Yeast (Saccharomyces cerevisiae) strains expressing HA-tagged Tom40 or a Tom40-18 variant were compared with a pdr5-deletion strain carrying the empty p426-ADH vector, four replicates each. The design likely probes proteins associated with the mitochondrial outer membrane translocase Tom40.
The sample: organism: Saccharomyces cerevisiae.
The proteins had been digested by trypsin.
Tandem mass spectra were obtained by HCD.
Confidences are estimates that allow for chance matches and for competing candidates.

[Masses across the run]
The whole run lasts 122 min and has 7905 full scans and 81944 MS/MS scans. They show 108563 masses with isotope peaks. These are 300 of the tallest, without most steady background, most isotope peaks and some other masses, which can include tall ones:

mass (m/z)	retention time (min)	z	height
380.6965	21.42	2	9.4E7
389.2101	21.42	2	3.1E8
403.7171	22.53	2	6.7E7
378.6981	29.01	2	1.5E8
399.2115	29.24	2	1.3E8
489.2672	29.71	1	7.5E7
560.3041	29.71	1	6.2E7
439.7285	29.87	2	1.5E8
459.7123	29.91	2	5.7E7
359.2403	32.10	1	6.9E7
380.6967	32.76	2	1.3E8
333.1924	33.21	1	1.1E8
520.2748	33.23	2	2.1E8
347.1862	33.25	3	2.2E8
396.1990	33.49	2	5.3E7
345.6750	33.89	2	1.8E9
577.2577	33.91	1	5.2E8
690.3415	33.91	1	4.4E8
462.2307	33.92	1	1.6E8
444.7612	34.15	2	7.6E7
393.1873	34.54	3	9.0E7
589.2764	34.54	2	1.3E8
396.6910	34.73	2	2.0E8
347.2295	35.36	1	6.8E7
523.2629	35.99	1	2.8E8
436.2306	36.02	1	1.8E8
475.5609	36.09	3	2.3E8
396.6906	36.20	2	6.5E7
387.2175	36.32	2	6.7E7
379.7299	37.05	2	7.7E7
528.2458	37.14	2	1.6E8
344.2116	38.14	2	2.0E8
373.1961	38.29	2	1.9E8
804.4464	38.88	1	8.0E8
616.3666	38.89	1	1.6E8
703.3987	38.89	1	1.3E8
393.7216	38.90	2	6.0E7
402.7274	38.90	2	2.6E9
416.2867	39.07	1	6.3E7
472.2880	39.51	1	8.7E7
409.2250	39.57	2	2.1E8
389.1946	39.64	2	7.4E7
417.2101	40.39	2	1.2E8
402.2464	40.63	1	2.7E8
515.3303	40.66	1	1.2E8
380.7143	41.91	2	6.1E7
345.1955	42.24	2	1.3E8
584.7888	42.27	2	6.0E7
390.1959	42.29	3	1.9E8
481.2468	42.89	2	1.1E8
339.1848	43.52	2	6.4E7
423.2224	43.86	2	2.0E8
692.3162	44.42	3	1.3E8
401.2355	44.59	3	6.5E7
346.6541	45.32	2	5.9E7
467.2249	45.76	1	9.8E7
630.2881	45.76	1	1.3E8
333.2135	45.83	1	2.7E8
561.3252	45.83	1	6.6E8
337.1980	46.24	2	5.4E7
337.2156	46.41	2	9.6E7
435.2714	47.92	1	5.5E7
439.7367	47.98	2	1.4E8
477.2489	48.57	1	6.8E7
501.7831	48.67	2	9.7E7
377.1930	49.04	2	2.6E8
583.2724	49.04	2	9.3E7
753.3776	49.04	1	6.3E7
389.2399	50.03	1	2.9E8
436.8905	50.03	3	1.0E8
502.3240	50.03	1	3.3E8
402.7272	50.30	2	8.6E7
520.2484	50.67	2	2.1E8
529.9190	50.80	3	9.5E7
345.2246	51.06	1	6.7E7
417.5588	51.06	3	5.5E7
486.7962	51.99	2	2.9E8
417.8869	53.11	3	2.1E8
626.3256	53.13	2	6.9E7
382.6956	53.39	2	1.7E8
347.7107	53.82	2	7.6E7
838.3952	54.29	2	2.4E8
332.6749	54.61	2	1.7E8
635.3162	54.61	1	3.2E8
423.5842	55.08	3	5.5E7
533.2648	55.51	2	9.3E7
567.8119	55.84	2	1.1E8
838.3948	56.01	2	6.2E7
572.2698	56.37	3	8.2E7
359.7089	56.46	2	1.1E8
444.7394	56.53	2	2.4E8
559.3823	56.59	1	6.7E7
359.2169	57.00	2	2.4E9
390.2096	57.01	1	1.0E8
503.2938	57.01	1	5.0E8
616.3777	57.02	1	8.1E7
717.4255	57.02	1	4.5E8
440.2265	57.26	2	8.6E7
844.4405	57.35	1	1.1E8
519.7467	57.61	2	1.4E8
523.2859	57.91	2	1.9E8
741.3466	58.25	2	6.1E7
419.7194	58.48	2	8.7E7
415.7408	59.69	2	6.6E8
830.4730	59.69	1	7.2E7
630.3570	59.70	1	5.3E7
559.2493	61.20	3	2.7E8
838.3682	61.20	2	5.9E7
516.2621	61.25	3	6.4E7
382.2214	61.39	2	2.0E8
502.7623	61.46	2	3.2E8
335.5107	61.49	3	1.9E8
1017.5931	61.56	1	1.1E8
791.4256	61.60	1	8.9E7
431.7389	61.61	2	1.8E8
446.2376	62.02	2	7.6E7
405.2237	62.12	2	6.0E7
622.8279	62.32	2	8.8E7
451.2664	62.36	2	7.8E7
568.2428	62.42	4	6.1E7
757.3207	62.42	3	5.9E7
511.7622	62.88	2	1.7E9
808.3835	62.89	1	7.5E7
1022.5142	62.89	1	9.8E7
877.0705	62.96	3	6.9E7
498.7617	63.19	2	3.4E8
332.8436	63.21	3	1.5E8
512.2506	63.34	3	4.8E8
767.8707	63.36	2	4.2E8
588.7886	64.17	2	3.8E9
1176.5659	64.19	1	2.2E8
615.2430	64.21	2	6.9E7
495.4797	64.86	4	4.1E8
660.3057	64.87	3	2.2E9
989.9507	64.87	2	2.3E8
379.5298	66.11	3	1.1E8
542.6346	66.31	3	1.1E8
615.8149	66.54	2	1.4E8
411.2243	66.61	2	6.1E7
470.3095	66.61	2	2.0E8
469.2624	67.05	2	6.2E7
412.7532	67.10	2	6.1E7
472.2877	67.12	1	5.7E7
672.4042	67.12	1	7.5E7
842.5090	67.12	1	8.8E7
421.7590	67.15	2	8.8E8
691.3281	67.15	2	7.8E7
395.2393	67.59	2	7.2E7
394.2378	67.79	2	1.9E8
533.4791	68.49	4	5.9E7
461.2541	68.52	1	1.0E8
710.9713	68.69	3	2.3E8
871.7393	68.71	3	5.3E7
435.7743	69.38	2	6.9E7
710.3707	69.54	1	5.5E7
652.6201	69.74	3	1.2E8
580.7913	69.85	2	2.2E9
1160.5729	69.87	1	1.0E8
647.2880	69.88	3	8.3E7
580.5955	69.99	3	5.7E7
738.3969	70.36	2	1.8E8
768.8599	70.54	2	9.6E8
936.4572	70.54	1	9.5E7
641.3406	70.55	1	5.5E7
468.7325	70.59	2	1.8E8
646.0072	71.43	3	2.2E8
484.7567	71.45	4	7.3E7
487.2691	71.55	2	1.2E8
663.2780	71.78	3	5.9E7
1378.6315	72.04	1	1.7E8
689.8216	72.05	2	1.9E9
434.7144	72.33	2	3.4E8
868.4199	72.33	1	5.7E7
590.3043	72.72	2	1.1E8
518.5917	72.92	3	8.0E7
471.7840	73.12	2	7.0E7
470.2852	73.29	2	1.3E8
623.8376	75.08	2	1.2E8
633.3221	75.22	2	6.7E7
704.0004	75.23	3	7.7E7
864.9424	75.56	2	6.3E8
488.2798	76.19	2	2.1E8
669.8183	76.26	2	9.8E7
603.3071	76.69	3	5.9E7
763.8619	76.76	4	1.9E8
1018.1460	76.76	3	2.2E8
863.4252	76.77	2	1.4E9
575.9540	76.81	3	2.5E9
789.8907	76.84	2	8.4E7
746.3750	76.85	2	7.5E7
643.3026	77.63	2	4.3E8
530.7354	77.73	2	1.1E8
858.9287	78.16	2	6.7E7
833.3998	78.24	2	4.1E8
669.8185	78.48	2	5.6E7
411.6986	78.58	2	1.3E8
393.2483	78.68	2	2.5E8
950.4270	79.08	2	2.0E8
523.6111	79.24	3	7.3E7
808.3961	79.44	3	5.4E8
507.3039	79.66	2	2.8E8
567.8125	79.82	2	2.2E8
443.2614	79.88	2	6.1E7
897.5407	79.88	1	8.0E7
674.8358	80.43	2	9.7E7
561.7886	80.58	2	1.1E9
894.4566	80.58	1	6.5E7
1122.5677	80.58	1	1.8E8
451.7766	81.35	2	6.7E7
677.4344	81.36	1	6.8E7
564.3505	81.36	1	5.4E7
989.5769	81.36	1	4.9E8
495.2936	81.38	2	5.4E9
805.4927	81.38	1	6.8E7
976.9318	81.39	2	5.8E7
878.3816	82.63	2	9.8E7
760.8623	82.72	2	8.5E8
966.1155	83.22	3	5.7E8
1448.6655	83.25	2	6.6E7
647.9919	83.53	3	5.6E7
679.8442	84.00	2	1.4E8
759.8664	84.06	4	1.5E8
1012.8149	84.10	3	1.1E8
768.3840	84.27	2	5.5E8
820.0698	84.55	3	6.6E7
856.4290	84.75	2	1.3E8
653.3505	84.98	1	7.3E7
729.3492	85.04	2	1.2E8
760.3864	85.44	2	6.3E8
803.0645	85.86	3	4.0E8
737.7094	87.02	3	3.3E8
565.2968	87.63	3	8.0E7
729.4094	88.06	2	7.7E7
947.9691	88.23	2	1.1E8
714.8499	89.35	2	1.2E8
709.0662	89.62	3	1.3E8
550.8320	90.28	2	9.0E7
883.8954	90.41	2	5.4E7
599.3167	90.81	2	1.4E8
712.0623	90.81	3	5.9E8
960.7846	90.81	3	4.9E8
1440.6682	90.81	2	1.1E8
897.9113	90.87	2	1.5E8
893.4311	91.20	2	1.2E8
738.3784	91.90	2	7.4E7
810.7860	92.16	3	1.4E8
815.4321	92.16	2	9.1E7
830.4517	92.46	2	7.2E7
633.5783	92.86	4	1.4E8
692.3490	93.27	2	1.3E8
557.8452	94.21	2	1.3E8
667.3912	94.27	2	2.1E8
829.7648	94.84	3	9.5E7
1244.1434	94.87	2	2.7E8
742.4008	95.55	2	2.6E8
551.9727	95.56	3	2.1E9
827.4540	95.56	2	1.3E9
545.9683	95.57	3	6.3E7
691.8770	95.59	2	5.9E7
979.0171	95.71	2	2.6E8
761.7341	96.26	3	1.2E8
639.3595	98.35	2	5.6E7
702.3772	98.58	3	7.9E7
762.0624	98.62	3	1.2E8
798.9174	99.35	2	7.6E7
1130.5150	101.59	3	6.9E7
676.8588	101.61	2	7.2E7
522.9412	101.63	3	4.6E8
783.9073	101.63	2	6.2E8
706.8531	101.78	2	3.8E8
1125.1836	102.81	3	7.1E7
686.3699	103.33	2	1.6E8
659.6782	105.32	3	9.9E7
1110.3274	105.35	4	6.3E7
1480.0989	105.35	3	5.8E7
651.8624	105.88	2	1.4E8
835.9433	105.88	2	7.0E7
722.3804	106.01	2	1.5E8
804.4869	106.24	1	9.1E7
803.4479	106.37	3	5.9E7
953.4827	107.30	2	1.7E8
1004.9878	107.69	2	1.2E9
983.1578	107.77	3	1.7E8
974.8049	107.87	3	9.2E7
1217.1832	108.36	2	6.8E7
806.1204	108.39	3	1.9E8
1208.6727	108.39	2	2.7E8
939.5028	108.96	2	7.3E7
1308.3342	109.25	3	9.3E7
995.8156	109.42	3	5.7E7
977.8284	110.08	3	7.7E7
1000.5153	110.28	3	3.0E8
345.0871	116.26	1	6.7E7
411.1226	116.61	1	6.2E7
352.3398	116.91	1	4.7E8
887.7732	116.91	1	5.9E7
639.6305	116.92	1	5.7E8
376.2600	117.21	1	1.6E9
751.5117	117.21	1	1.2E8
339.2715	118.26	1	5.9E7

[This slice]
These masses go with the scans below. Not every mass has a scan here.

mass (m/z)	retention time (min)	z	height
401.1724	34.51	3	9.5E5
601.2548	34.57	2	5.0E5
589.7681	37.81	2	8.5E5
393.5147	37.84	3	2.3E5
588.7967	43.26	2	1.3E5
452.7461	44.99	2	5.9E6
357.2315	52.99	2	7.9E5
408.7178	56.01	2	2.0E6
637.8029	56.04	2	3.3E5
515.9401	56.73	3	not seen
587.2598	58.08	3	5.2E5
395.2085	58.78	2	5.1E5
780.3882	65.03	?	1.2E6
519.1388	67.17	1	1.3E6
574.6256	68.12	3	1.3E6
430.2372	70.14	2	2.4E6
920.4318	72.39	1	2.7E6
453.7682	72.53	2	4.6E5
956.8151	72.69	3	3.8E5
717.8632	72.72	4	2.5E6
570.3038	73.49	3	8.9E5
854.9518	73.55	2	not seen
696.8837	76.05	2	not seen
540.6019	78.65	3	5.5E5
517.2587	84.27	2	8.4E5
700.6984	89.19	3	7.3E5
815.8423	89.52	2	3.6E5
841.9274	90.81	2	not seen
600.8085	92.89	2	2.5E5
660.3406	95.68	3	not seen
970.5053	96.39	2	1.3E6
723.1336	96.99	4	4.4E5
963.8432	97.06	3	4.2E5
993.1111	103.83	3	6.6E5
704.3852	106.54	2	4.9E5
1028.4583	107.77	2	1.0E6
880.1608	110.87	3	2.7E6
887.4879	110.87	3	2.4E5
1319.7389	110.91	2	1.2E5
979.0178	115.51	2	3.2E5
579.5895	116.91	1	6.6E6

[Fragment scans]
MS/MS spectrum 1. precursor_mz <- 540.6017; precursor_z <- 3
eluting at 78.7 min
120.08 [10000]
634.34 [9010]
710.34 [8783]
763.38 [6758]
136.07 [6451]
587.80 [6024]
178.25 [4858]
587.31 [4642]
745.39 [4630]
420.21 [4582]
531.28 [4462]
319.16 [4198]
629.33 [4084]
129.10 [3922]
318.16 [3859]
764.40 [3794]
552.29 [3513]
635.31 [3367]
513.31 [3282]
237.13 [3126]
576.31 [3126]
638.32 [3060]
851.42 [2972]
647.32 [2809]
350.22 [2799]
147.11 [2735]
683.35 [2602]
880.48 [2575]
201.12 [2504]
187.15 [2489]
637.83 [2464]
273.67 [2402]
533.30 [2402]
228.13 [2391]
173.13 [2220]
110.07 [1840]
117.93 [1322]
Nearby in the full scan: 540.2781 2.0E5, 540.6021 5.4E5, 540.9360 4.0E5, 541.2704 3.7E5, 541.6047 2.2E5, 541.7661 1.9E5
Peak assignments: 147.11 [y1], 319.16 [y3], 420.21 [y4], 533.30 [y5], 634.34 [y6], 763.38 [y7], 237.13 [b2], 350.22 [b3], 552.29 [b5], 710.34 [b7], 129.10 [y1-H2O], 745.39 [y7-H2O], 635.31 [b6-H2O], 318.16 [b6-H2O^2], 110.07 [imm H], 120.08 [imm F]
Top candidate: HVLSDTGFETLTGDK
ID confidence: secure, 99%
Not ruled out: n/a

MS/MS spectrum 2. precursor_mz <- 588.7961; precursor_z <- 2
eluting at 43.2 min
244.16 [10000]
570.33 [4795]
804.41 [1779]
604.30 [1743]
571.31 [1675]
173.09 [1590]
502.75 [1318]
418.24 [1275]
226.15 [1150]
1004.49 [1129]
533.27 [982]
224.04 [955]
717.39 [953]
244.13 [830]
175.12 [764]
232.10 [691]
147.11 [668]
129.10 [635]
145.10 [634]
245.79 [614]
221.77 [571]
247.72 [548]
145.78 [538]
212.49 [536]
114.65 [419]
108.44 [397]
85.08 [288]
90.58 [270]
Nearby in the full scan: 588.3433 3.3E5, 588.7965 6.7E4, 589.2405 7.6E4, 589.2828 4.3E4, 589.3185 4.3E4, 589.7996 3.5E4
Peak assignments: 147.11 [y1], 418.24 [y3], 533.27 [y4], 604.30 [y5], 717.39 [y6], 804.41 [y7], 1004.49 [y9], 502.75 [y9^2], 173.09 [b2], 244.13 [b3], 129.10 [y1-H2O], 145.10 [a2]
Top candidate: TAAESIAN(deam)DRK
ID confidence: secure, 99%
Not ruled out: n/a

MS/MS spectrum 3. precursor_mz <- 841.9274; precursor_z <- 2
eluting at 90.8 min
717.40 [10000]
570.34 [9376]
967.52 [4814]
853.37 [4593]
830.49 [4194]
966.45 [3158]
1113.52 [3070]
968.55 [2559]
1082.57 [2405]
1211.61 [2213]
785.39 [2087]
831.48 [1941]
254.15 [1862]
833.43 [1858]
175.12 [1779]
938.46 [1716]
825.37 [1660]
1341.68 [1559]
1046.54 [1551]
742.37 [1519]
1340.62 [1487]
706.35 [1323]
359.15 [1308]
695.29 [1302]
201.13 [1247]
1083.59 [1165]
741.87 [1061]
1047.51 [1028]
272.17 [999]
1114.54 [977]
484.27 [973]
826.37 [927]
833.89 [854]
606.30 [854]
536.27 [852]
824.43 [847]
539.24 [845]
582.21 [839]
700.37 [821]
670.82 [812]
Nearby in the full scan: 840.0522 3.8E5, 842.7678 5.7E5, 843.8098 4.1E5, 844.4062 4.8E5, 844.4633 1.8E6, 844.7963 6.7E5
Peak assignments: 175.12 [y1], 570.34 [y5], 717.40 [y6], 830.49 [y7], 484.27 [y8^2], 1082.57 [y9], 1211.61 [y10], 606.30 [y10^2], 670.82 [y11^2], 706.35 [y12^2], 741.87 [y13^2], 785.39 [y14^2], 201.13 [b2], 272.17 [b3], 853.37 [b8], 966.45 [b9], 1113.52 [b10], 700.37 [y6-NH3], 254.15 [b3-H2O], 825.37 [a8], 938.46 [a9], 833.43 [precursor-NH3^2], 742.37 [y13^2+i]
Top candidate: ISAAEEDHIFPANLR
ID confidence: secure, 99%
Not ruled out: n/a

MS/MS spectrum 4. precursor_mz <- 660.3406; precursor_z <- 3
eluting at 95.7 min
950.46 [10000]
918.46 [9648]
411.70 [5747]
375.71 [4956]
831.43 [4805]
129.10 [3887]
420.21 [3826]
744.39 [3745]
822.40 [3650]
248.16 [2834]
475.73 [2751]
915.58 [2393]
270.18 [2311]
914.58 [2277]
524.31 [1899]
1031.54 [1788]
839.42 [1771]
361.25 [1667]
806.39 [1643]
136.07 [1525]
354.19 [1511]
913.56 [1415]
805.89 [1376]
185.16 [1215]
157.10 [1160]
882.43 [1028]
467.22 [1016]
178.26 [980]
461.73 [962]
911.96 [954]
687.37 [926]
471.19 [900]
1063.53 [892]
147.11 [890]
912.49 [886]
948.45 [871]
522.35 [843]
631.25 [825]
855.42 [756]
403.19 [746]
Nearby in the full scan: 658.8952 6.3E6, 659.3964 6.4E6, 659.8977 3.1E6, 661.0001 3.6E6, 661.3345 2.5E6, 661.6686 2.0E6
Peak assignments: 147.11 [y1], 248.16 [y2], 361.25 [y3], 524.31 [y4], 687.37 [y5], 744.39 [y6], 831.43 [y7], 918.46 [y8], 1031.54 [y9], 805.89 [y14^2], 855.42 [y15^2], 911.96 [y16^2], 157.10 [b2], 270.18 [b3], 129.10 [a2], 471.19 [int SGYY], 136.07 [imm Y], 806.39 [y14^2+i]
Top candidate: GVLVSLNDQISSGYYITK and a sodium ion in place of a proton (+21.982 Da), position not fixed by the fragments
ID confidence: probable, 90%
Not ruled out: n/a

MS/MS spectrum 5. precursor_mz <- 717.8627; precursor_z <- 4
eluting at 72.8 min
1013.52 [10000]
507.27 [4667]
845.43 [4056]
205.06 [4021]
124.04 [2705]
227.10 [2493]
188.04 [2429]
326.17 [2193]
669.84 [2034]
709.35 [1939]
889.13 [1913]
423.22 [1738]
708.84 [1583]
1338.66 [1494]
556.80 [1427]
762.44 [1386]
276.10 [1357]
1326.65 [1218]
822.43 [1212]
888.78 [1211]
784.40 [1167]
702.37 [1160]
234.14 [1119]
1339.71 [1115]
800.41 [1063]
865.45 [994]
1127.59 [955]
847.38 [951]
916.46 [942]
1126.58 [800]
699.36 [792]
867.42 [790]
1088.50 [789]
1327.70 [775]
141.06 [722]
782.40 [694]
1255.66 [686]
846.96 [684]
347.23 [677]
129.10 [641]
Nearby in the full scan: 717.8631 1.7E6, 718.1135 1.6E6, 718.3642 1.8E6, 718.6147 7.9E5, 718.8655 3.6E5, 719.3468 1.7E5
Peak assignments: 845.43 [y7], 423.22 [y7^2], 916.46 [y8], 1013.52 [y9], 507.27 [y9^2], 556.80 [y10^2], 1338.66 [y12], 669.84 [y12^2], 784.40 [y21^3], 888.78 [y24^3], 205.06 [b2], 276.10 [b3], 129.10 [y1-H2O], 141.06 [b2-CH4SO], 227.10 [int PE], 326.17 [int EVP]
Top candidate: GM(ox)AELNVQESKVEVPEVPAPTKNEEK
ID confidence: probable, 90%
Not ruled out: n/a

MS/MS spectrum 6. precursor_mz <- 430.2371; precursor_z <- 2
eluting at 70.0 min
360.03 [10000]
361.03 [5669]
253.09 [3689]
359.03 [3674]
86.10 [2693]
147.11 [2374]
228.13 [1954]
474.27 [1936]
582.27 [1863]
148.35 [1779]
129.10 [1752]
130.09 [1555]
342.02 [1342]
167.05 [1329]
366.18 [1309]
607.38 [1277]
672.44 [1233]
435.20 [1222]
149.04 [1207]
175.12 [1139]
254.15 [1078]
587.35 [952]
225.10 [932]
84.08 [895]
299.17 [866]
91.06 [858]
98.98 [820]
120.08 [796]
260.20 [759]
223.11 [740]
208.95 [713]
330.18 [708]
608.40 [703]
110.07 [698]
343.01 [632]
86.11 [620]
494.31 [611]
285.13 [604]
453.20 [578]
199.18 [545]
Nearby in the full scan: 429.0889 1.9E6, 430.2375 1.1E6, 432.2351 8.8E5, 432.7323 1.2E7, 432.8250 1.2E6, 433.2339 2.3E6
Peak assignments: 147.11 [y1], 260.20 [y2], 494.31 [y4], 607.38 [y5], 253.09 [b2], 366.18 [b3], 453.20 [b4], 129.10 [y1-H2O], 130.09 [y1-NH3], 435.20 [b4-H2O], 582.27 [b5-H2O], 225.10 [a2], 84.08 [imm K-NH3], 86.10 [imm L/I], 110.07 [imm H], 120.08 [imm F]
Top candidate: DHLSFIK
ID confidence: secure, 98%
Not ruled out: n/a

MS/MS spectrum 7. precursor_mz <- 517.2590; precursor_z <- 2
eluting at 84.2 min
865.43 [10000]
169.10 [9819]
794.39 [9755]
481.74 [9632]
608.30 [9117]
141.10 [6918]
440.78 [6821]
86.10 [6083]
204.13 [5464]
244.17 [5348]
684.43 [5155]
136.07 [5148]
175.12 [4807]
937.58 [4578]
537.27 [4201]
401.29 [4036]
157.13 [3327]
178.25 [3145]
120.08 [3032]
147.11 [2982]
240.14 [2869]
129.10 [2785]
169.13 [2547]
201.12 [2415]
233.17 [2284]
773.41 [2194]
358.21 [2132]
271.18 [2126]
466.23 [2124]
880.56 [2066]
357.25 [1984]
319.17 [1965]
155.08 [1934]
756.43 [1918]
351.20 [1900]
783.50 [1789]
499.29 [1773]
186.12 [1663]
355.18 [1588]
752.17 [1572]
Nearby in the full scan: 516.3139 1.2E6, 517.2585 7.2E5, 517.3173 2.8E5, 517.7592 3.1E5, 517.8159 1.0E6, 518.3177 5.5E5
Peak assignments: 147.11 [y1], 204.13 [y2], 319.17 [y3], 466.23 [y4], 537.27 [y5], 608.30 [y6], 794.39 [y7], 865.43 [y8], 481.74 [y9^2], 169.10 [b2], 240.14 [b3], 129.10 [y1-H2O], 186.12 [y2-H2O], 141.10 [a2], 355.18 [int PAW], 120.08 [imm F]
Top candidate: APAWAAFDGK
ID confidence: secure, 99%
Not ruled out: n/a

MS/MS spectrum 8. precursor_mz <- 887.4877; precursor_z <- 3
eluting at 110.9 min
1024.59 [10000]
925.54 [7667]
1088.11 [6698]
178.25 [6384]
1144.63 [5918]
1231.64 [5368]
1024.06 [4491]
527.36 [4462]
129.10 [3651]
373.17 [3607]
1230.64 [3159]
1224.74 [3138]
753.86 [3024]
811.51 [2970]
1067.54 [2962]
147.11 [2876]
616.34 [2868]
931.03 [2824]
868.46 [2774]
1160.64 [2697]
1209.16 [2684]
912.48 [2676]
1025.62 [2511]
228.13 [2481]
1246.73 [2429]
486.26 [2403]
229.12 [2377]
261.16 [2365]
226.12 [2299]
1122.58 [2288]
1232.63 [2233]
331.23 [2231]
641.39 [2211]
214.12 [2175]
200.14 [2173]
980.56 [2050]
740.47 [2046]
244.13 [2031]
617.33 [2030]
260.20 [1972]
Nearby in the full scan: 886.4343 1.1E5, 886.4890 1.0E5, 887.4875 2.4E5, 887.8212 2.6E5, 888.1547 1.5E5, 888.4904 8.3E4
Peak assignments: 147.11 [y1], 260.20 [y2], 331.23 [y3], 527.36 [y5], 641.39 [y6], 740.47 [y7], 811.51 [y8], 925.54 [y9], 1224.74 [y12], 931.03 [y18^2], 980.56 [y19^2], 1024.06 [y20^2], 1088.11 [y21^2], 1144.63 [y22^2], 1209.16 [y23^2], 244.13 [b2], 373.17 [b3], 486.26 [b4], 868.46 [b16^2], 1067.54 [b20^2], 129.10 [y1-H2O], 226.12 [b2-H2O], 753.86 [b14-NH3^2], 214.12 [int VN]
Top candidate: DKEIQSVASETLISIVNAVNPVAIK, carrying a sodium ion in place of a proton (+21.982 Da) at an undetermined site
ID confidence: probable, 90%
Not ruled out: n/a

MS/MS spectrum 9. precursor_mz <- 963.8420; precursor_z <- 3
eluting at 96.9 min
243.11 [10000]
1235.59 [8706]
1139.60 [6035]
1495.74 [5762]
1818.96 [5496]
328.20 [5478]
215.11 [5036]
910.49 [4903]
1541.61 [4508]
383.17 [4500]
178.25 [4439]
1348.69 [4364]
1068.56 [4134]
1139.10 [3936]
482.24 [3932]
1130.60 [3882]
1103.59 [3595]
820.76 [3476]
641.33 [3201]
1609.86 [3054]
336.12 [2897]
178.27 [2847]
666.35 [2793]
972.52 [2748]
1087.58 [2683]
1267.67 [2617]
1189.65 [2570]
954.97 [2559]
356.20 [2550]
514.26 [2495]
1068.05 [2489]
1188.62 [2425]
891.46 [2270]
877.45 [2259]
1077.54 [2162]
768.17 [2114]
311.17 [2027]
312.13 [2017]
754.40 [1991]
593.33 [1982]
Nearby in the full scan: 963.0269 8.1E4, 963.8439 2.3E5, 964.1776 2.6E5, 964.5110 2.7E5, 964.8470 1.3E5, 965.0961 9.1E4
Peak assignments: 641.33 [y5], 754.40 [y6], 891.46 [y7], 1077.54 [y9], 1235.59 [y11], 1348.69 [y12], 1495.74 [y13], 1818.96 [y16], 1068.05 [y19^2], 1103.59 [y20^2], 1139.10 [y21^2], 1188.62 [y22^2], 1267.67 [y24^2], 243.11 [b4], 356.20 [b5], 514.26 [b7], 1068.56 [b23^2], 1130.60 [y21-NH3^2], 666.35 [b9-H2O], 215.11 [a4], 328.20 [a5], 1139.60 [y21^2+i]
Top candidate: GGGAISAVAATNTPIIFIGTGEHIHDLEK
ID confidence: secure, 99%
Not ruled out: n/a

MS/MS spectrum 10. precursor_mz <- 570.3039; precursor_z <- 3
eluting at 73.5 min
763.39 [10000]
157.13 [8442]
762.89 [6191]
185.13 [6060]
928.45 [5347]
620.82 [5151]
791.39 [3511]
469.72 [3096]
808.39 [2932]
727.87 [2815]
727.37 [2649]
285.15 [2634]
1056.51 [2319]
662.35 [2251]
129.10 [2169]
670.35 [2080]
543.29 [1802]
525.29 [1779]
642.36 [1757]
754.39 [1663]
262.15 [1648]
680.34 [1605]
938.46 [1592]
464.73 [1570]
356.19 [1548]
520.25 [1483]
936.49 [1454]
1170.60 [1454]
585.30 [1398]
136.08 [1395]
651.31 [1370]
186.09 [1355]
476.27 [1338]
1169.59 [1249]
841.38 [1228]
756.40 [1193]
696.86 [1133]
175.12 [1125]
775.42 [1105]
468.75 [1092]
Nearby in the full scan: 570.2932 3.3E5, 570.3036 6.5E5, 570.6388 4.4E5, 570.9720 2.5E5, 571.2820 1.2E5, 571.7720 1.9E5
Peak assignments: 175.12 [y1], 262.15 [y2], 662.35 [y6], 791.39 [y7], 928.45 [y8], 464.73 [y8^2], 1056.51 [y9], 1169.59 [y10], 585.30 [y10^2], 620.82 [y11^2], 670.35 [y12^2], 727.37 [y13^2], 762.89 [y14^2], 185.13 [b2], 520.25 [y9-NH3^2], 754.39 [y14-NH3^2], 157.13 [a2], 186.09 [int AN], 285.15 [int ANV], 356.19 [int ANVA], 727.87 [y13^2+i], 763.39 [y14^2+i], 1170.60 [y10+i]
Top candidate: ALANVALQHEASLESR
ID confidence: secure, 99%
Not ruled out: n/a
Probable co-eluting peptide: STRPTVNEDDLLKQEQFTR, charge 4, m/z 570.04; its peaks: 543.29 [b5], 642.36 [b6], 680.34 [y5], 756.40 [b7], 808.39 [y6], 936.49 [y7]

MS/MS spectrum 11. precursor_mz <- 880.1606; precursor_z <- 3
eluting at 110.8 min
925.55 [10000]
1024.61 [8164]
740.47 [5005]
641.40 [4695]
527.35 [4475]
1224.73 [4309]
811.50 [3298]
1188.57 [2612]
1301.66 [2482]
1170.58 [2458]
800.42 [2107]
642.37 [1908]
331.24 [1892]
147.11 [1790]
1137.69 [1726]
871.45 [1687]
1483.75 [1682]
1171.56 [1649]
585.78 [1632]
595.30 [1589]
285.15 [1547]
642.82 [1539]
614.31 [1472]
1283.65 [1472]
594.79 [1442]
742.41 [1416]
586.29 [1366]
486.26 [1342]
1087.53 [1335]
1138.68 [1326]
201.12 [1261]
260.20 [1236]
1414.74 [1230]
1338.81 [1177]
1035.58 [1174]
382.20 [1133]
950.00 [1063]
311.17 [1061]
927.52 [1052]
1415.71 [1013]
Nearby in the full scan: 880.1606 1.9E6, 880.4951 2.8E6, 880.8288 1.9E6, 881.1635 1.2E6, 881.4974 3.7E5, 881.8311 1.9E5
Compared with scan 8, the neutral mass is about 21.98 Da lighter. Recurring here: that scan's y2, y3, y5, y6, y7, y8, y9 and y12.
Peak assignments: 147.11 [y1], 260.20 [y2], 331.24 [y3], 527.35 [y5], 641.40 [y6], 740.47 [y7], 811.50 [y8], 925.55 [y9], 1024.61 [y10], 1137.69 [y11], 1224.73 [y12], 486.26 [b4], 614.31 [b5], 800.42 [b7], 871.45 [b8], 1087.53 [b10], 1188.57 [b11], 594.79 [b11^2], 1301.66 [b12], 1414.74 [b13], 950.00 [b18^2], 1170.58 [b11-H2O], 1171.56 [b11-NH3], 585.78 [b11-H2O^2], 1283.65 [b12-H2O], 642.82 [b12-NH3^2], 1483.75 [b14-H2O], 201.12 [int IS], 285.15 [int VNA], 311.17 [int VNP], 382.20 [int AVNP]
Top candidate: DKEIQSVASETLISIVNAVNPVAIK
ID confidence: secure, 99%
Not ruled out: n/a

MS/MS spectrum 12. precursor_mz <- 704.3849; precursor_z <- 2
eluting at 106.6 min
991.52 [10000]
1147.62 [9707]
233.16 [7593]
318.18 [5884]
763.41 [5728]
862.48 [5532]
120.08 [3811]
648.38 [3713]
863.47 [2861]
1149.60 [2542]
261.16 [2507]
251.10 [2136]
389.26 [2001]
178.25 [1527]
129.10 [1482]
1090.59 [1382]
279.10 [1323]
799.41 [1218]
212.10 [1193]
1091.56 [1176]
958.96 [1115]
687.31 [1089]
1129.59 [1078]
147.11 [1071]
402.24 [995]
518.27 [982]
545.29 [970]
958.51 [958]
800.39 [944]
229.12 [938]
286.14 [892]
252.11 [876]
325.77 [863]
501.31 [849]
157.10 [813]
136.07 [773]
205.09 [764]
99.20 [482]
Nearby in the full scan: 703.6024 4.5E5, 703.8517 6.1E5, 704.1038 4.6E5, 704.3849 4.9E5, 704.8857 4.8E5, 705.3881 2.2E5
Peak assignments: 402.24 [y3], 501.31 [y4], 648.38 [y5], 763.41 [y6], 862.48 [y7], 991.52 [y8], 1090.59 [y9], 1147.62 [y10], 261.16 [b2], 318.18 [b3], 1129.59 [y10-H2O], 233.16 [a2], 129.10 [int GV-CO], 157.10 [int GV], 120.08 [imm F]
Top candidate: LFGVEVDFVNLR
ID confidence: secure, 99%
Not ruled out: n/a

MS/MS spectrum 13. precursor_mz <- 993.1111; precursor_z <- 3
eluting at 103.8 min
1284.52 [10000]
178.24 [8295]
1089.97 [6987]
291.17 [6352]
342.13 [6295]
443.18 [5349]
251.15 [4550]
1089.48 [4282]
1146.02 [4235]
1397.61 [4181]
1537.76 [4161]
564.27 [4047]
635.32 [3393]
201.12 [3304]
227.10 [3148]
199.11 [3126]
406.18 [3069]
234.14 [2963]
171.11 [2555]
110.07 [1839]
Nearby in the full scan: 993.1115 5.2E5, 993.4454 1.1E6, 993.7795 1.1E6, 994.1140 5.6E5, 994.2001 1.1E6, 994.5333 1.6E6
Peak assignments: 234.14 [y2], 291.17 [y3], 564.27 [y6], 1284.52 [y13], 1397.61 [y14], 1089.48 [y20^2], 1146.02 [y21^2], 199.11 [b2], 443.18 [b4], 171.11 [a2], 227.10 [int PE], 251.15 [int LH], 342.13 [int PED], 110.07 [imm H], 1089.97 [y20^2+i]
Top candidate: TPEDLMLNWDDLHLGNDAEYASADGSK
ID confidence: probable, 90%
Not ruled out: n/a

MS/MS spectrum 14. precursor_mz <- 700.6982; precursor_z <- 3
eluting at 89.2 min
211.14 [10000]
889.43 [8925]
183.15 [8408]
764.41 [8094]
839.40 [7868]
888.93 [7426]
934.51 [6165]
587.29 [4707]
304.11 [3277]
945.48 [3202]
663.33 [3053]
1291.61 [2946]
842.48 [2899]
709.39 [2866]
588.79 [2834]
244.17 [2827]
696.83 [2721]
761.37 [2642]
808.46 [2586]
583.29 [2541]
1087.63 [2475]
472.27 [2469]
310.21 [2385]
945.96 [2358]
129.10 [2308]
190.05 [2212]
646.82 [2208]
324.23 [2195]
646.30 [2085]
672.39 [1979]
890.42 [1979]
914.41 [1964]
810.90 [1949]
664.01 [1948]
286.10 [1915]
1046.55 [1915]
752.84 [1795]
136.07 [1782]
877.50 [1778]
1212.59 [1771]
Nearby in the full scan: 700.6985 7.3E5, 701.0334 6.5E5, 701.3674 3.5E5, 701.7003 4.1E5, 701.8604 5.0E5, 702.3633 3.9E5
Peak assignments: 709.39 [y6], 808.46 [y7], 588.79 [y10^2], 1291.61 [y11], 646.30 [y11^2], 696.83 [y12^2], 810.90 [y14^2], 839.40 [y15^2], 888.93 [y16^2], 945.48 [y17^2], 211.14 [b2], 324.23 [b3], 646.82 [b12^2], 129.10 [y1-H2O], 752.84 [y13-NH3^2], 761.37 [b14-NH3^2], 183.15 [a2], 889.43 [y16^2+i]
Top candidate: IPIVGVETN[+0.9840]GC[+71.0371]HVFNTSLK
ID confidence: probable, 90%
Not ruled out: n/a

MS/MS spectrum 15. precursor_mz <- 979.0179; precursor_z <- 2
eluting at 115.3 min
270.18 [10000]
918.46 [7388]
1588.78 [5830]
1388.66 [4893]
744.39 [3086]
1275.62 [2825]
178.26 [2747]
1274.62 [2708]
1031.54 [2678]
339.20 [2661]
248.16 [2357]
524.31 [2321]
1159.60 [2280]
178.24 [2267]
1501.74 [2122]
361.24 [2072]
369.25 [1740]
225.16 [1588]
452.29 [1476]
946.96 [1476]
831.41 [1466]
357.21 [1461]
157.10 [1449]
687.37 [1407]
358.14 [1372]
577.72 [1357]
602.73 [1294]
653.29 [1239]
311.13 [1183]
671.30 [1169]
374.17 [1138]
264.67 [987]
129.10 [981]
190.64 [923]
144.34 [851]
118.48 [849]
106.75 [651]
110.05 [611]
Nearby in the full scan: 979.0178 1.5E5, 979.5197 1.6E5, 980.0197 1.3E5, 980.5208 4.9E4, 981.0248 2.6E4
Against scan 4, this peptide measures about 21.98 Da lighter. Recurring here: scan 4's y2, y3, y4, y5, y6, y7, y8 and y9.
Peak assignments: 248.16 [y2], 361.24 [y3], 524.31 [y4], 687.37 [y5], 744.39 [y6], 831.41 [y7], 918.46 [y8], 1031.54 [y9], 1159.60 [y10], 1274.62 [y11], 1388.66 [y12], 1501.74 [y13], 1588.78 [y14], 157.10 [b2], 270.18 [b3], 369.25 [b4], 129.10 [a2], 358.14 [int NDQ], 1275.62 [y11+i]
Top candidate: GVLVSLNDQISSGYYITK
ID confidence: secure, 99%
Not ruled out: n/a

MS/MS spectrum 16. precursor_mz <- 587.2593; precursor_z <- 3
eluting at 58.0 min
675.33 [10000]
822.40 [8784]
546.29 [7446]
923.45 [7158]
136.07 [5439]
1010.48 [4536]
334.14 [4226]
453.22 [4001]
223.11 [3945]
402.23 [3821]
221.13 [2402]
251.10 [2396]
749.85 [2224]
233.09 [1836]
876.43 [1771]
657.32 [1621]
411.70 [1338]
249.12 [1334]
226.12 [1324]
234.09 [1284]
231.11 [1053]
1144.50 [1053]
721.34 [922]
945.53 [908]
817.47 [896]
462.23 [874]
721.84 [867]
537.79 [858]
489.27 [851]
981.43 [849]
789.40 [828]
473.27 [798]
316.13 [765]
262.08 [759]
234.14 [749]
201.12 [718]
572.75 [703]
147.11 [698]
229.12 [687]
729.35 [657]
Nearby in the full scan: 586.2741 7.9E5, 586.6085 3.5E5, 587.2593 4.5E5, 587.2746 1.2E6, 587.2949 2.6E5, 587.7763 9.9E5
Peak assignments: 981.43 [y9], 1144.50 [y10], 572.75 [y10^2], 749.85 [y14^2], 262.08 [b2], 234.09 [a2], 136.07 [imm Y]
Top candidate: SC[+71.0371]GPTVYDASHMGHAR
ID confidence: uncertain, 50%
Not ruled out: none of these - uncertain, 50%

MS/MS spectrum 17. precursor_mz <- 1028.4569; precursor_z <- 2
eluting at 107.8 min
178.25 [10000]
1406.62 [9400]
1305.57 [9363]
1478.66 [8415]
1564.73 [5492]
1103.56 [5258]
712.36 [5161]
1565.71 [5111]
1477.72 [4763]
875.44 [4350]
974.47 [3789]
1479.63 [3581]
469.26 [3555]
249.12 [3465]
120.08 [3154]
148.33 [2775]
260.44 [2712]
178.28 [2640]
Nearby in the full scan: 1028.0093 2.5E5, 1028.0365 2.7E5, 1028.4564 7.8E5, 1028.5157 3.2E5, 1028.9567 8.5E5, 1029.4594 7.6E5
Peak assignments: 469.26 [y3], 712.36 [y5], 875.44 [y6], 1103.56 [y8], 1305.57 [y10], 1406.62 [y11], 1564.73 [y13], 249.12 [a2], 120.08 [imm F]
Top candidate: EFNTSATSDEVYGWFFR
ID confidence: probable, 90%
Not ruled out: n/a

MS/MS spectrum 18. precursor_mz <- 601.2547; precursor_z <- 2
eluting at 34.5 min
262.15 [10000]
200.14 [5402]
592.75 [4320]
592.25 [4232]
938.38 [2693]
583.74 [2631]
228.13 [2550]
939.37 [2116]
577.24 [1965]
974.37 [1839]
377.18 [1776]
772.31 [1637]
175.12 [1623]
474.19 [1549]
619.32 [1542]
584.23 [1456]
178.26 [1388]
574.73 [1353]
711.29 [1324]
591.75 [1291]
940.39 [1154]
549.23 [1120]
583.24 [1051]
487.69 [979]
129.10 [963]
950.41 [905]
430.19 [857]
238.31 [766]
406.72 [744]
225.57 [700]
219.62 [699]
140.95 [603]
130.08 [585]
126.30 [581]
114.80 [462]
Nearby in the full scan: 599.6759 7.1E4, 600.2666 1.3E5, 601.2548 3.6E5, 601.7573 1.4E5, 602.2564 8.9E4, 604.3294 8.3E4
Peak assignments: 175.12 [y1], 262.15 [y2], 377.18 [y3], 619.32 [y5], 772.31 [y6], 974.37 [y8], 487.69 [y8^2], 228.13 [b2], 430.19 [b4], 711.29 [b6], 474.19 [y4-NH3], 200.14 [a2], 592.25 [precursor-H2O^2], 592.75 [precursor-NH3^2]
Top candidate: NLSDEKNDSR with an aluminium ion in place of three protons (+23.958 Da) (unlocalised)
ID confidence: probable, 90%
Not ruled out: n/a

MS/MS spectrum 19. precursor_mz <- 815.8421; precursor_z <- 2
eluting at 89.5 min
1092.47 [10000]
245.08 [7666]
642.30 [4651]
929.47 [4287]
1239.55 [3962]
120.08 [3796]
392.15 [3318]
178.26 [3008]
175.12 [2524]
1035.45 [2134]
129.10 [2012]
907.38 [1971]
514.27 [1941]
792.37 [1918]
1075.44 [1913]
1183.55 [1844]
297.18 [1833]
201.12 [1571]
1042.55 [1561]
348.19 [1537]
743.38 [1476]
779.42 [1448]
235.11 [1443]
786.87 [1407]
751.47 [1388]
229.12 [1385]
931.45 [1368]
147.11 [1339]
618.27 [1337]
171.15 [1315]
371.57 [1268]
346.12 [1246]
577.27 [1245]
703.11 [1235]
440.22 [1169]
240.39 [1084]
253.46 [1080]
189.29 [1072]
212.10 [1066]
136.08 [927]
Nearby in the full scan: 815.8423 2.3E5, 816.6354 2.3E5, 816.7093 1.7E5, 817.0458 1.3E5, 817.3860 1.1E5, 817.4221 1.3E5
Peak assignments: 175.12 [y1], 577.27 [y4], 792.37 [y6], 907.38 [y7], 1035.45 [y8], 1092.47 [y9], 1239.55 [y10], 245.08 [b2], 392.15 [b3], 1075.44 [y9-NH3], 120.08 [imm F]
Top candidate: DEFFGQDNTTWDR
ID confidence: secure, 99%
Not ruled out: n/a

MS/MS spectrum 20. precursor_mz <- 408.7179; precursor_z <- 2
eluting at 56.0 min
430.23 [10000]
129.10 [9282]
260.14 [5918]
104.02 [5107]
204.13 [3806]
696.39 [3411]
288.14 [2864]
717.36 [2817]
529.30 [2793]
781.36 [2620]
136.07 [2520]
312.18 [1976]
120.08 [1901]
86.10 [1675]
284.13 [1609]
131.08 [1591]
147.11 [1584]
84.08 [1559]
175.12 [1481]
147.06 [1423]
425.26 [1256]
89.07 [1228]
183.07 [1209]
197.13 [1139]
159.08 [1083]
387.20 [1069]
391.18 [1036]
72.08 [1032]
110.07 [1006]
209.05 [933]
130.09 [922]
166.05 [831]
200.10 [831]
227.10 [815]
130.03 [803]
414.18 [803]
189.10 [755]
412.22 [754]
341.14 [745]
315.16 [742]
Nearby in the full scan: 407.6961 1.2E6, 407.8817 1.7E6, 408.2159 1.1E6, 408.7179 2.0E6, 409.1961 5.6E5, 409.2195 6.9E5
Peak assignments: 147.11 [y1], 204.13 [y2], 430.23 [y4], 529.30 [y5], 288.14 [b2], 387.20 [b3], 129.10 [y1-H2O], 130.09 [y1-NH3], 315.16 [y3-H2O], 412.22 [y4-H2O], 147.06 [a1], 260.14 [a2], 197.13 [int VP], 227.10 [int PE], 72.08 [imm V], 84.08 [imm K-NH3], 86.10 [imm L/I]
Top candidate: C[+71.0371]LVPEGK
ID confidence: probable, 90%
Not ruled out: n/a

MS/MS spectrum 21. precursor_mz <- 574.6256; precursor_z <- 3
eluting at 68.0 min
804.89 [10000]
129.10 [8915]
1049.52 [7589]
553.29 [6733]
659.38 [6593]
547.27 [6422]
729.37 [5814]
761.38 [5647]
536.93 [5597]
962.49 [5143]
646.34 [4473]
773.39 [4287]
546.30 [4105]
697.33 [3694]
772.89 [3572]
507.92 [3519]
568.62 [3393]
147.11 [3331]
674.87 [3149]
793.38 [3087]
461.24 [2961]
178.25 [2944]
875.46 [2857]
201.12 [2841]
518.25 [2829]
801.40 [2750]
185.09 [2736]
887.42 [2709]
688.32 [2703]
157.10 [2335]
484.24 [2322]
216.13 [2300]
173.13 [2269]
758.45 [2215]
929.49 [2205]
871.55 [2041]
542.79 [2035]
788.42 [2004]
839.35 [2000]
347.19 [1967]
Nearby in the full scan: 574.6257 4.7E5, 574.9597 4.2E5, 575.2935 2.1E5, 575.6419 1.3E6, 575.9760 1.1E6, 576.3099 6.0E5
Peak assignments: 147.11 [y1], 347.19 [y3], 547.27 [y5], 646.34 [y6], 793.38 [y7], 461.24 [y8^2], 697.33 [y12^2], 761.38 [y13^2], 507.92 [y13^3], 804.89 [y14^2], 536.93 [y14^3], 201.12 [b2], 801.40 [b7], 929.49 [b8], 129.10 [y1-H2O], 729.37 [y7-CH4SO], 688.32 [y12-H2O^2], 772.89 [y14-CH4SO^2], 173.13 [a2], 553.29 [precursor-CH4SO^3], 568.62 [precursor-H2O^3], 773.39 [y14-CH4SO^2+i]
Top candidate: LSKEDIDKM(ox)VAEAEK
ID confidence: secure, 99%
Not ruled out: n/a

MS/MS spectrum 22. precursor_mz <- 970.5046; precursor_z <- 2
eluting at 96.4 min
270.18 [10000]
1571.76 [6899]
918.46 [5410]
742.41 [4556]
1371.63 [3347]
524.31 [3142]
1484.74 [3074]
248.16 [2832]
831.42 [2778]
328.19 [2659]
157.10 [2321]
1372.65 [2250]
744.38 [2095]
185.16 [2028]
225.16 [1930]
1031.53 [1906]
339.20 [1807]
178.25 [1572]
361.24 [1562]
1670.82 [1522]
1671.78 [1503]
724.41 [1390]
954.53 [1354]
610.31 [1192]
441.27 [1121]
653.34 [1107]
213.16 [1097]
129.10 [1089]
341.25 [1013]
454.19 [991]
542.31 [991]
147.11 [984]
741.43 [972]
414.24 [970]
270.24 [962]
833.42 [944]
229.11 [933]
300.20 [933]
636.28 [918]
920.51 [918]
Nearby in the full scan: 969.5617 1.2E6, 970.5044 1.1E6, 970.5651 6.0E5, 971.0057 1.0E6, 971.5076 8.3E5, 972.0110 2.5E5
Peak assignments: 147.11 [y1], 248.16 [y2], 361.24 [y3], 524.31 [y4], 744.38 [y6], 831.42 [y7], 918.46 [y8], 1031.53 [y9], 1371.63 [y12], 1484.74 [y13], 1571.76 [y14], 1670.82 [y15], 157.10 [b2], 270.18 [b3], 129.10 [a2], 185.16 [int VL-CO], 213.16 [int VL], 454.19 [int LN(-nh3)DQ]
Top candidate: GVLVSLN(-nh3)DQISSGYYITK
ID confidence: uncertain, 45%
Not ruled out: GVLVSLNDQ(-nh3)ISSGYYITK - outside chance, 25%; none of these - outside chance, 30%

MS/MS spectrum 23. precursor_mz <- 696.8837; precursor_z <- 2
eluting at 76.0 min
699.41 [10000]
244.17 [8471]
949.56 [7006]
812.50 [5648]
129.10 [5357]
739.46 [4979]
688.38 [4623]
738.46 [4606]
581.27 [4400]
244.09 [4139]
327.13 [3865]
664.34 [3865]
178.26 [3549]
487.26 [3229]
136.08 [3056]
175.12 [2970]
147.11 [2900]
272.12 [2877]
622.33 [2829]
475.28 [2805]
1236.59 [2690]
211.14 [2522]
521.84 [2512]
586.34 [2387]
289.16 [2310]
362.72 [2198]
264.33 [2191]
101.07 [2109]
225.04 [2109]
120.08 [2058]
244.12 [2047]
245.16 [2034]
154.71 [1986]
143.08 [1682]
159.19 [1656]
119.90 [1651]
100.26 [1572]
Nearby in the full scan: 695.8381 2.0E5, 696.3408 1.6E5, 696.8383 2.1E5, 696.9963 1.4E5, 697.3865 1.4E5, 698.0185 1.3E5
Peak assignments: 175.12 [y1], 487.26 [y5], 586.34 [y6], 699.41 [y7], 812.50 [y8], 949.56 [y9], 475.28 [y9^2], 244.09 [b2], 581.27 [b5], 327.13 [b3-H2O]
Top candidate: NETVHILVGTPGR
ID confidence: secure, 99%
Not ruled out: n/a

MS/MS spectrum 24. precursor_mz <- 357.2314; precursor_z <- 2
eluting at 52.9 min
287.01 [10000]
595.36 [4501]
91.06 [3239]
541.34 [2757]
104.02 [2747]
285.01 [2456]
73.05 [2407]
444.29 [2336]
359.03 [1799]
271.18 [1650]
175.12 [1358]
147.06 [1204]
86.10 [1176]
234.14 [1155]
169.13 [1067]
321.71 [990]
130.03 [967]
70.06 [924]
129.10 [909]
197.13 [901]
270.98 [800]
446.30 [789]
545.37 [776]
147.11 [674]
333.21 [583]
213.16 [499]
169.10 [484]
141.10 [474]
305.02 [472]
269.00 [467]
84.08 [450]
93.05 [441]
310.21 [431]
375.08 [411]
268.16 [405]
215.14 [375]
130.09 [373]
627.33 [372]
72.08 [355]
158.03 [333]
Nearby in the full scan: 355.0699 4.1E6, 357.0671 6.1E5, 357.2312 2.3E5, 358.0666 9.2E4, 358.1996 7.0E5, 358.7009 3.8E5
Peak assignments: 147.11 [y1], 234.14 [y2], 333.21 [y3], 446.30 [y4], 545.37 [y5], 321.71 [y6^2], 169.10 [b2], 268.16 [b3], 129.10 [y1-H2O], 130.09 [y1-NH3], 215.14 [y4-NH3^2], 141.10 [a2], 70.06 [imm P], 72.08 [imm V], 84.08 [imm K-NH3], 86.10 [imm L/I]
Top candidate: APVLVSK
ID confidence: probable, 95%
Not ruled out: n/a

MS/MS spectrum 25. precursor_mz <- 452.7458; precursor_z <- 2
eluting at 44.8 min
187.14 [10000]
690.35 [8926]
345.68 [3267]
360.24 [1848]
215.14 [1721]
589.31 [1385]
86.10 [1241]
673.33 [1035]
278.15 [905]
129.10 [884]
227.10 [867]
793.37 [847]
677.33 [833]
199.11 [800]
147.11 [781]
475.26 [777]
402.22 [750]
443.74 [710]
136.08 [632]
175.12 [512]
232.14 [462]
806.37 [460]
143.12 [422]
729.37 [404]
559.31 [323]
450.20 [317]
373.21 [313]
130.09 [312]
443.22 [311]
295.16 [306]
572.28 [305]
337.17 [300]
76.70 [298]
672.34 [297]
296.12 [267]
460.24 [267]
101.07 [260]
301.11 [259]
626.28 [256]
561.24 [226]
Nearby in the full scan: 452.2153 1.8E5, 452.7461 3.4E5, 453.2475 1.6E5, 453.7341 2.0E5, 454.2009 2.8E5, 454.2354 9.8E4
Peak assignments: 175.12 [y1], 232.14 [y2], 360.24 [y3], 475.26 [y4], 589.31 [y5], 295.16 [y5^2], 690.35 [y6], 345.68 [y6^2], 402.22 [y7^2], 215.14 [b2], 572.28 [y5-NH3], 672.34 [y6-H2O], 673.33 [y6-NH3], 337.17 [y6-NH3^2], 187.14 [a2], 443.74 [precursor-H2O^2], 86.10 [imm L/I]
Top candidate: TITNDKGR
ID confidence: secure, 99%
Not ruled out: n/a

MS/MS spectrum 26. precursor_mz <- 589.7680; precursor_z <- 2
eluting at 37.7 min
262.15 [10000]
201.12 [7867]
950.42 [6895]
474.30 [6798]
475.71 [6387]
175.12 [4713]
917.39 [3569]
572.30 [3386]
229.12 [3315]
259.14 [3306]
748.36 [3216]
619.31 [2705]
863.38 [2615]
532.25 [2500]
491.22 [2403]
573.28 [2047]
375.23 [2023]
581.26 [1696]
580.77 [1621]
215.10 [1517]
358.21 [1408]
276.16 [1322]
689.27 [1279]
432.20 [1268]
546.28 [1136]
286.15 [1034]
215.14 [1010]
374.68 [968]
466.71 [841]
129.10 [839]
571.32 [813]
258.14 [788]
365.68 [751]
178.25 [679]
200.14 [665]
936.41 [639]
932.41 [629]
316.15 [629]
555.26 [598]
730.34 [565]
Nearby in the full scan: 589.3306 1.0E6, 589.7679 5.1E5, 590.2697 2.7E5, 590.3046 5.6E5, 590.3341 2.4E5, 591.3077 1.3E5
Relative to scan 18, the neutral mass is about 22.97 Da lighter. Recurring here: scan 18's y1, y2 and y5.
Peak assignments: 175.12 [y1], 262.15 [y2], 491.22 [y4], 619.31 [y5], 748.36 [y6], 374.68 [y6^2], 863.38 [y7], 432.20 [y7^2], 950.42 [y8], 475.71 [y8^2], 532.25 [y9^2], 229.12 [b2], 316.15 [b3], 917.39 [b8], 730.34 [y6-H2O], 365.68 [y6-H2O^2], 932.41 [y8-H2O], 466.71 [y8-H2O^2], 201.12 [a2], 580.77 [precursor-H2O^2], 581.26 [precursor-NH3^2]
Top candidate: N(deam)LSDEKNDSR
ID confidence: secure, 99%
Not ruled out: n/a

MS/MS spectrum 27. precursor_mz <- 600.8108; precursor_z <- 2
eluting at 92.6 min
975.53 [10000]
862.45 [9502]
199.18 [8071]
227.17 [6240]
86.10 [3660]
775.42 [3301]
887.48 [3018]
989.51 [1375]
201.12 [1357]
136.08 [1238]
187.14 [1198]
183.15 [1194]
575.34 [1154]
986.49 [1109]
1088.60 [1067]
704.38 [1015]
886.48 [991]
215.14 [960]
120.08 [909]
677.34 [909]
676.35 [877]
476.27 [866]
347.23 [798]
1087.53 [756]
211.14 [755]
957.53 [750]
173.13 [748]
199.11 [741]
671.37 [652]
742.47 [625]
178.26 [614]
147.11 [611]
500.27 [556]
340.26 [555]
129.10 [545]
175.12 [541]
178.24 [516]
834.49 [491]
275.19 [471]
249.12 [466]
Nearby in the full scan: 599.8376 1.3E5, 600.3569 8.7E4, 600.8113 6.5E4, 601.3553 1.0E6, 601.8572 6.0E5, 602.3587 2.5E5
Peak assignments: 147.11 [y1], 476.27 [y4], 676.35 [y6], 986.49 [y8], 1087.53 [y9], 215.14 [b2], 129.10 [y1-H2O], 187.14 [a2], 86.10 [imm L/I], 120.08 [imm F], 136.08 [imm Y]
Top candidate: ITFYEALSEK
ID confidence: secure, 99%
Not ruled out: n/a
Probable co-eluting peptide: LLLSAEVESLK, charge 2, m/z 601.36; its peaks: 227.17 [b2], 340.26 [b3], 347.23 [y3], 575.34 [y5], 704.38 [y6], 775.42 [y7], 862.45 [y8], 975.53 [y9]

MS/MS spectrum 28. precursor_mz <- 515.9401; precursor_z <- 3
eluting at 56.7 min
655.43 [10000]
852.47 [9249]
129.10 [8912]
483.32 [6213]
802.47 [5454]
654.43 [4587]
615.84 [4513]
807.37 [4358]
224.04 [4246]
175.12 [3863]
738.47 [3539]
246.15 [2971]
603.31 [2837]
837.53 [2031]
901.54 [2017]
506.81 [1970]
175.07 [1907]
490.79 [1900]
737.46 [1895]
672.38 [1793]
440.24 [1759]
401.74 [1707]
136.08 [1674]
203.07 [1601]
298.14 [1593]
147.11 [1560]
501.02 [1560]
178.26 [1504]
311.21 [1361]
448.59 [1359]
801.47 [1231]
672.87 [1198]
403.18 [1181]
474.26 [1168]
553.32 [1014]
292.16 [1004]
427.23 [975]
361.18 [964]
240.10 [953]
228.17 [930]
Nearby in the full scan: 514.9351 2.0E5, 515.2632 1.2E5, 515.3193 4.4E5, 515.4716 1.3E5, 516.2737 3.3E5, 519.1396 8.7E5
Peak assignments: 175.12 [y1], 440.24 [y3], 553.32 [y4], 852.47 [y7], 490.79 [y8^2], 615.84 [y10^2], 672.38 [y11^2], 448.59 [y11^3], 203.07 [b2], 403.18 [b4], 298.14 [b3-H2O], 175.07 [a2], 136.08 [imm Y]
Top candidate: DSLSYKPTTLHQR
ID confidence: secure, 99%
Not ruled out: n/a

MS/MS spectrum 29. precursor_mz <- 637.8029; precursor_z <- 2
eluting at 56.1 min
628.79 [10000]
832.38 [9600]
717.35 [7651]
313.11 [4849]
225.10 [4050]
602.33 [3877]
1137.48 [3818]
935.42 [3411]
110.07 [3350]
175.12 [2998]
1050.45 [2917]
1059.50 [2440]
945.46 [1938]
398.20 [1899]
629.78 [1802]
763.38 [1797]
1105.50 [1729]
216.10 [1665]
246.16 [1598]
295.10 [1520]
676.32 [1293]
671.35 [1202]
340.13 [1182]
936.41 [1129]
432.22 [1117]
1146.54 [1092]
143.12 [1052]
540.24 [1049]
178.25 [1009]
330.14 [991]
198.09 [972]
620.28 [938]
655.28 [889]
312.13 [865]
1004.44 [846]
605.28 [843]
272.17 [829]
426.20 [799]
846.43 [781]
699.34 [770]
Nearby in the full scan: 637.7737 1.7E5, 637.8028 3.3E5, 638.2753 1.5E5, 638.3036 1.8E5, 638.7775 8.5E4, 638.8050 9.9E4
Peak assignments: 175.12 [y1], 432.22 [y3], 602.33 [y5], 717.35 [y6], 832.38 [y7], 945.46 [y8], 1059.50 [y9], 1146.54 [y10], 216.10 [b2], 330.14 [b3], 699.34 [y6-H2O], 198.09 [b2-H2O], 312.13 [b3-H2O], 313.11 [b3-NH3], 426.20 [b4-NH3], 540.24 [b5-H2O], 628.79 [precursor-H2O^2]
Top candidate: QSNLDN(deam)GLQER
ID confidence: secure, 99%
Not ruled out: n/a

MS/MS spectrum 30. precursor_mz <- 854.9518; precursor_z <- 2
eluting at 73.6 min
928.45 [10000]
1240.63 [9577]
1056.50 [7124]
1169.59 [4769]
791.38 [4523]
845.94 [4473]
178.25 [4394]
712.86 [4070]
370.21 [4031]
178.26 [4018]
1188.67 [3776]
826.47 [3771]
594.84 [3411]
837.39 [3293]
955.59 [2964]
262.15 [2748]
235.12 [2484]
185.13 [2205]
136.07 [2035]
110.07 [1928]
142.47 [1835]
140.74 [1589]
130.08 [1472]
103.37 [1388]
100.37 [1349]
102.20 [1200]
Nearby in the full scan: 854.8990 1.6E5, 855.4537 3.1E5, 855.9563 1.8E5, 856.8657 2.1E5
The same neutral mass as scan 10, at another charge and at about the same time. Recurring here: that scan's b2, y2, y7, y8, y9 and y10.
Peak assignments: 262.15 [y2], 791.38 [y7], 928.45 [y8], 1056.50 [y9], 1169.59 [y10], 1240.63 [y11], 185.13 [b2], 370.21 [b4], 845.94 [precursor-H2O^2], 110.07 [imm H]
Top candidate: ALANVALQHEASLESR
ID confidence: secure, 99%
Not ruled out: n/a

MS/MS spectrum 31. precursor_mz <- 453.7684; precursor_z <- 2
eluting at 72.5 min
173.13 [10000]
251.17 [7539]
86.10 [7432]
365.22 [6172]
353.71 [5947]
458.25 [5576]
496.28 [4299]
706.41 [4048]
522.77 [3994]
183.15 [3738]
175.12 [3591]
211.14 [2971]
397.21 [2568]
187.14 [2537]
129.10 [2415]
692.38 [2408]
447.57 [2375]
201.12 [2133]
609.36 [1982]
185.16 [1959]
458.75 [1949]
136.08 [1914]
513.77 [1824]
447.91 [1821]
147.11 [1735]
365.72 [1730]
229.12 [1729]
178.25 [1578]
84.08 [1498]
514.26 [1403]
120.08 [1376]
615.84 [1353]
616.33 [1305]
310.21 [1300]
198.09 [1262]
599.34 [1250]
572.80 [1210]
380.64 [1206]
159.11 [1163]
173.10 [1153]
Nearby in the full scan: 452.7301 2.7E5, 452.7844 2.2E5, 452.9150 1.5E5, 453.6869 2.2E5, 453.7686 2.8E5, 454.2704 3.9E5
Peak assignments: 147.11 [y1], 397.21 [y3], 496.28 [y4], 609.36 [y5], 706.41 [y6], 353.71 [y6^2], 201.12 [b2], 129.10 [y1-H2O], 173.13 [a2], 310.21 [int PIV], 86.10 [imm L/I], 136.08 [imm Y]
Top candidate: SLPIVYSK
ID confidence: secure, 98%
Not ruled out: n/a

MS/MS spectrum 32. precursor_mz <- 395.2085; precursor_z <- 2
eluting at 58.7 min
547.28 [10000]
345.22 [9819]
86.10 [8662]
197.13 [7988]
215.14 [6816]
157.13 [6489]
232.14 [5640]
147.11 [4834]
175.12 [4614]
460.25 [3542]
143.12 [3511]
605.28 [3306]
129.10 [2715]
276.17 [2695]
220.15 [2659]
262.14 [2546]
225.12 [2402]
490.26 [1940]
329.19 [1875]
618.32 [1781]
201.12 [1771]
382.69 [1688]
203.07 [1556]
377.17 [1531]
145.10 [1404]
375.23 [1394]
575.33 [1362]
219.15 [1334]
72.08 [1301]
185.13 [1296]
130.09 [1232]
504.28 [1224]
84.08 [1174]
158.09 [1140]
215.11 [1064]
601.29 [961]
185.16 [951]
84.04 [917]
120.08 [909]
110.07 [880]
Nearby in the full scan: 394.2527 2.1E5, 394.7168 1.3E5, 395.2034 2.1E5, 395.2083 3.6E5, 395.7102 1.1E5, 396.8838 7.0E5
Peak assignments: 175.12 [y1], 232.14 [y2], 345.22 [y3], 460.25 [y4], 547.28 [y5], 158.09 [y1-NH3], 215.11 [y2-NH3], 225.12 [b2-H2O], 215.14 [a2], 201.12 [int LS], 203.07 [int SD], 84.04 [imm E-H2O], 86.10 [imm L/I]
Top candidate: ELSDLGR
ID confidence: probable, 95%
Not ruled out: n/a

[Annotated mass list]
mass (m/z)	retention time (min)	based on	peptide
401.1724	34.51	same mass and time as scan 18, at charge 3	NLSDEKNDSR, carrying an aluminium ion in place of three protons (+23.958 Da) at an undetermined site
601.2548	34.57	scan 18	NLSDEKNDSR + an aluminium ion in place of three protons (+23.958 Da) (site open)
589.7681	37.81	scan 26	N(deam)LSDEKNDSR
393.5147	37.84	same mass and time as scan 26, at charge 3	N(deam)LSDEKNDSR
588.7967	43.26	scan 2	TAAESIAN(deam)DRK
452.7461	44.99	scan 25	TITNDKGR
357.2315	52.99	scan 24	APVLVSK
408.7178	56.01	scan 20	C[+71.0371]LVPEGK
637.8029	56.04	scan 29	QSNLDN(deam)GLQER
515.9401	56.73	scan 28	DSLSYKPTTLHQR
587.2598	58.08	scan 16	SC[+71.0371]GPTVYDASHMGHAR (uncertain)
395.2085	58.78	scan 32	ELSDLGR
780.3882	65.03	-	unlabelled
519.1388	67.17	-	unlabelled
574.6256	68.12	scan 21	LSKEDIDKM(ox)VAEAEK
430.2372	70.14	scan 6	DHLSFIK
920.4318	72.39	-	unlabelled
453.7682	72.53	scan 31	SLPIVYSK
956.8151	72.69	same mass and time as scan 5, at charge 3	GM(ox)AELNVQESKVEVPEVPAPTKNEEK
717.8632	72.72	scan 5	GM(ox)AELNVQESKVEVPEVPAPTKNEEK
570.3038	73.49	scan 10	ALANVALQHEASLESR
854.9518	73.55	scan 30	ALANVALQHEASLESR
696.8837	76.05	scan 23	NETVHILVGTPGR
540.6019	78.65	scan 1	HVLSDTGFETLTGDK
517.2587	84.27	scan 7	APAWAAFDGK
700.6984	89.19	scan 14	IPIVGVETN[+0.9840]GC[+71.0371]HVFNTSLK
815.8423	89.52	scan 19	DEFFGQDNTTWDR
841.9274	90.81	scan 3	ISAAEEDHIFPANLR
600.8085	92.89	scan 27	ITFYEALSEK
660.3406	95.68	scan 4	GVLVSLNDQISSGYYITK with a sodium ion in place of a proton (+21.982 Da); the site is not settled
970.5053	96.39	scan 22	GVLVSLN(-nh3)DQISSGYYITK (only a guess)
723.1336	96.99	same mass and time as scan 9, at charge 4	GGGAISAVAATNTPIIFIGTGEHIHDLEK
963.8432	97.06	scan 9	GGGAISAVAATNTPIIFIGTGEHIHDLEK
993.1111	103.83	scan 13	TPEDLMLNWDDLHLGNDAEYASADGSK
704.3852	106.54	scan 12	LFGVEVDFVNLR
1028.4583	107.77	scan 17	EFNTSATSDEVYGWFFR
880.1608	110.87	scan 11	DKEIQSVASETLISIVNAVNPVAIK
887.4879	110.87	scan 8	DKEIQSVASETLISIVNAVNPVAIK plus a sodium ion in place of a proton (+21.982 Da), site not determined
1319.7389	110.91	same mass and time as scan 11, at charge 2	DKEIQSVASETLISIVNAVNPVAIK
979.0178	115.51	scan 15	GVLVSLNDQISSGYYITK
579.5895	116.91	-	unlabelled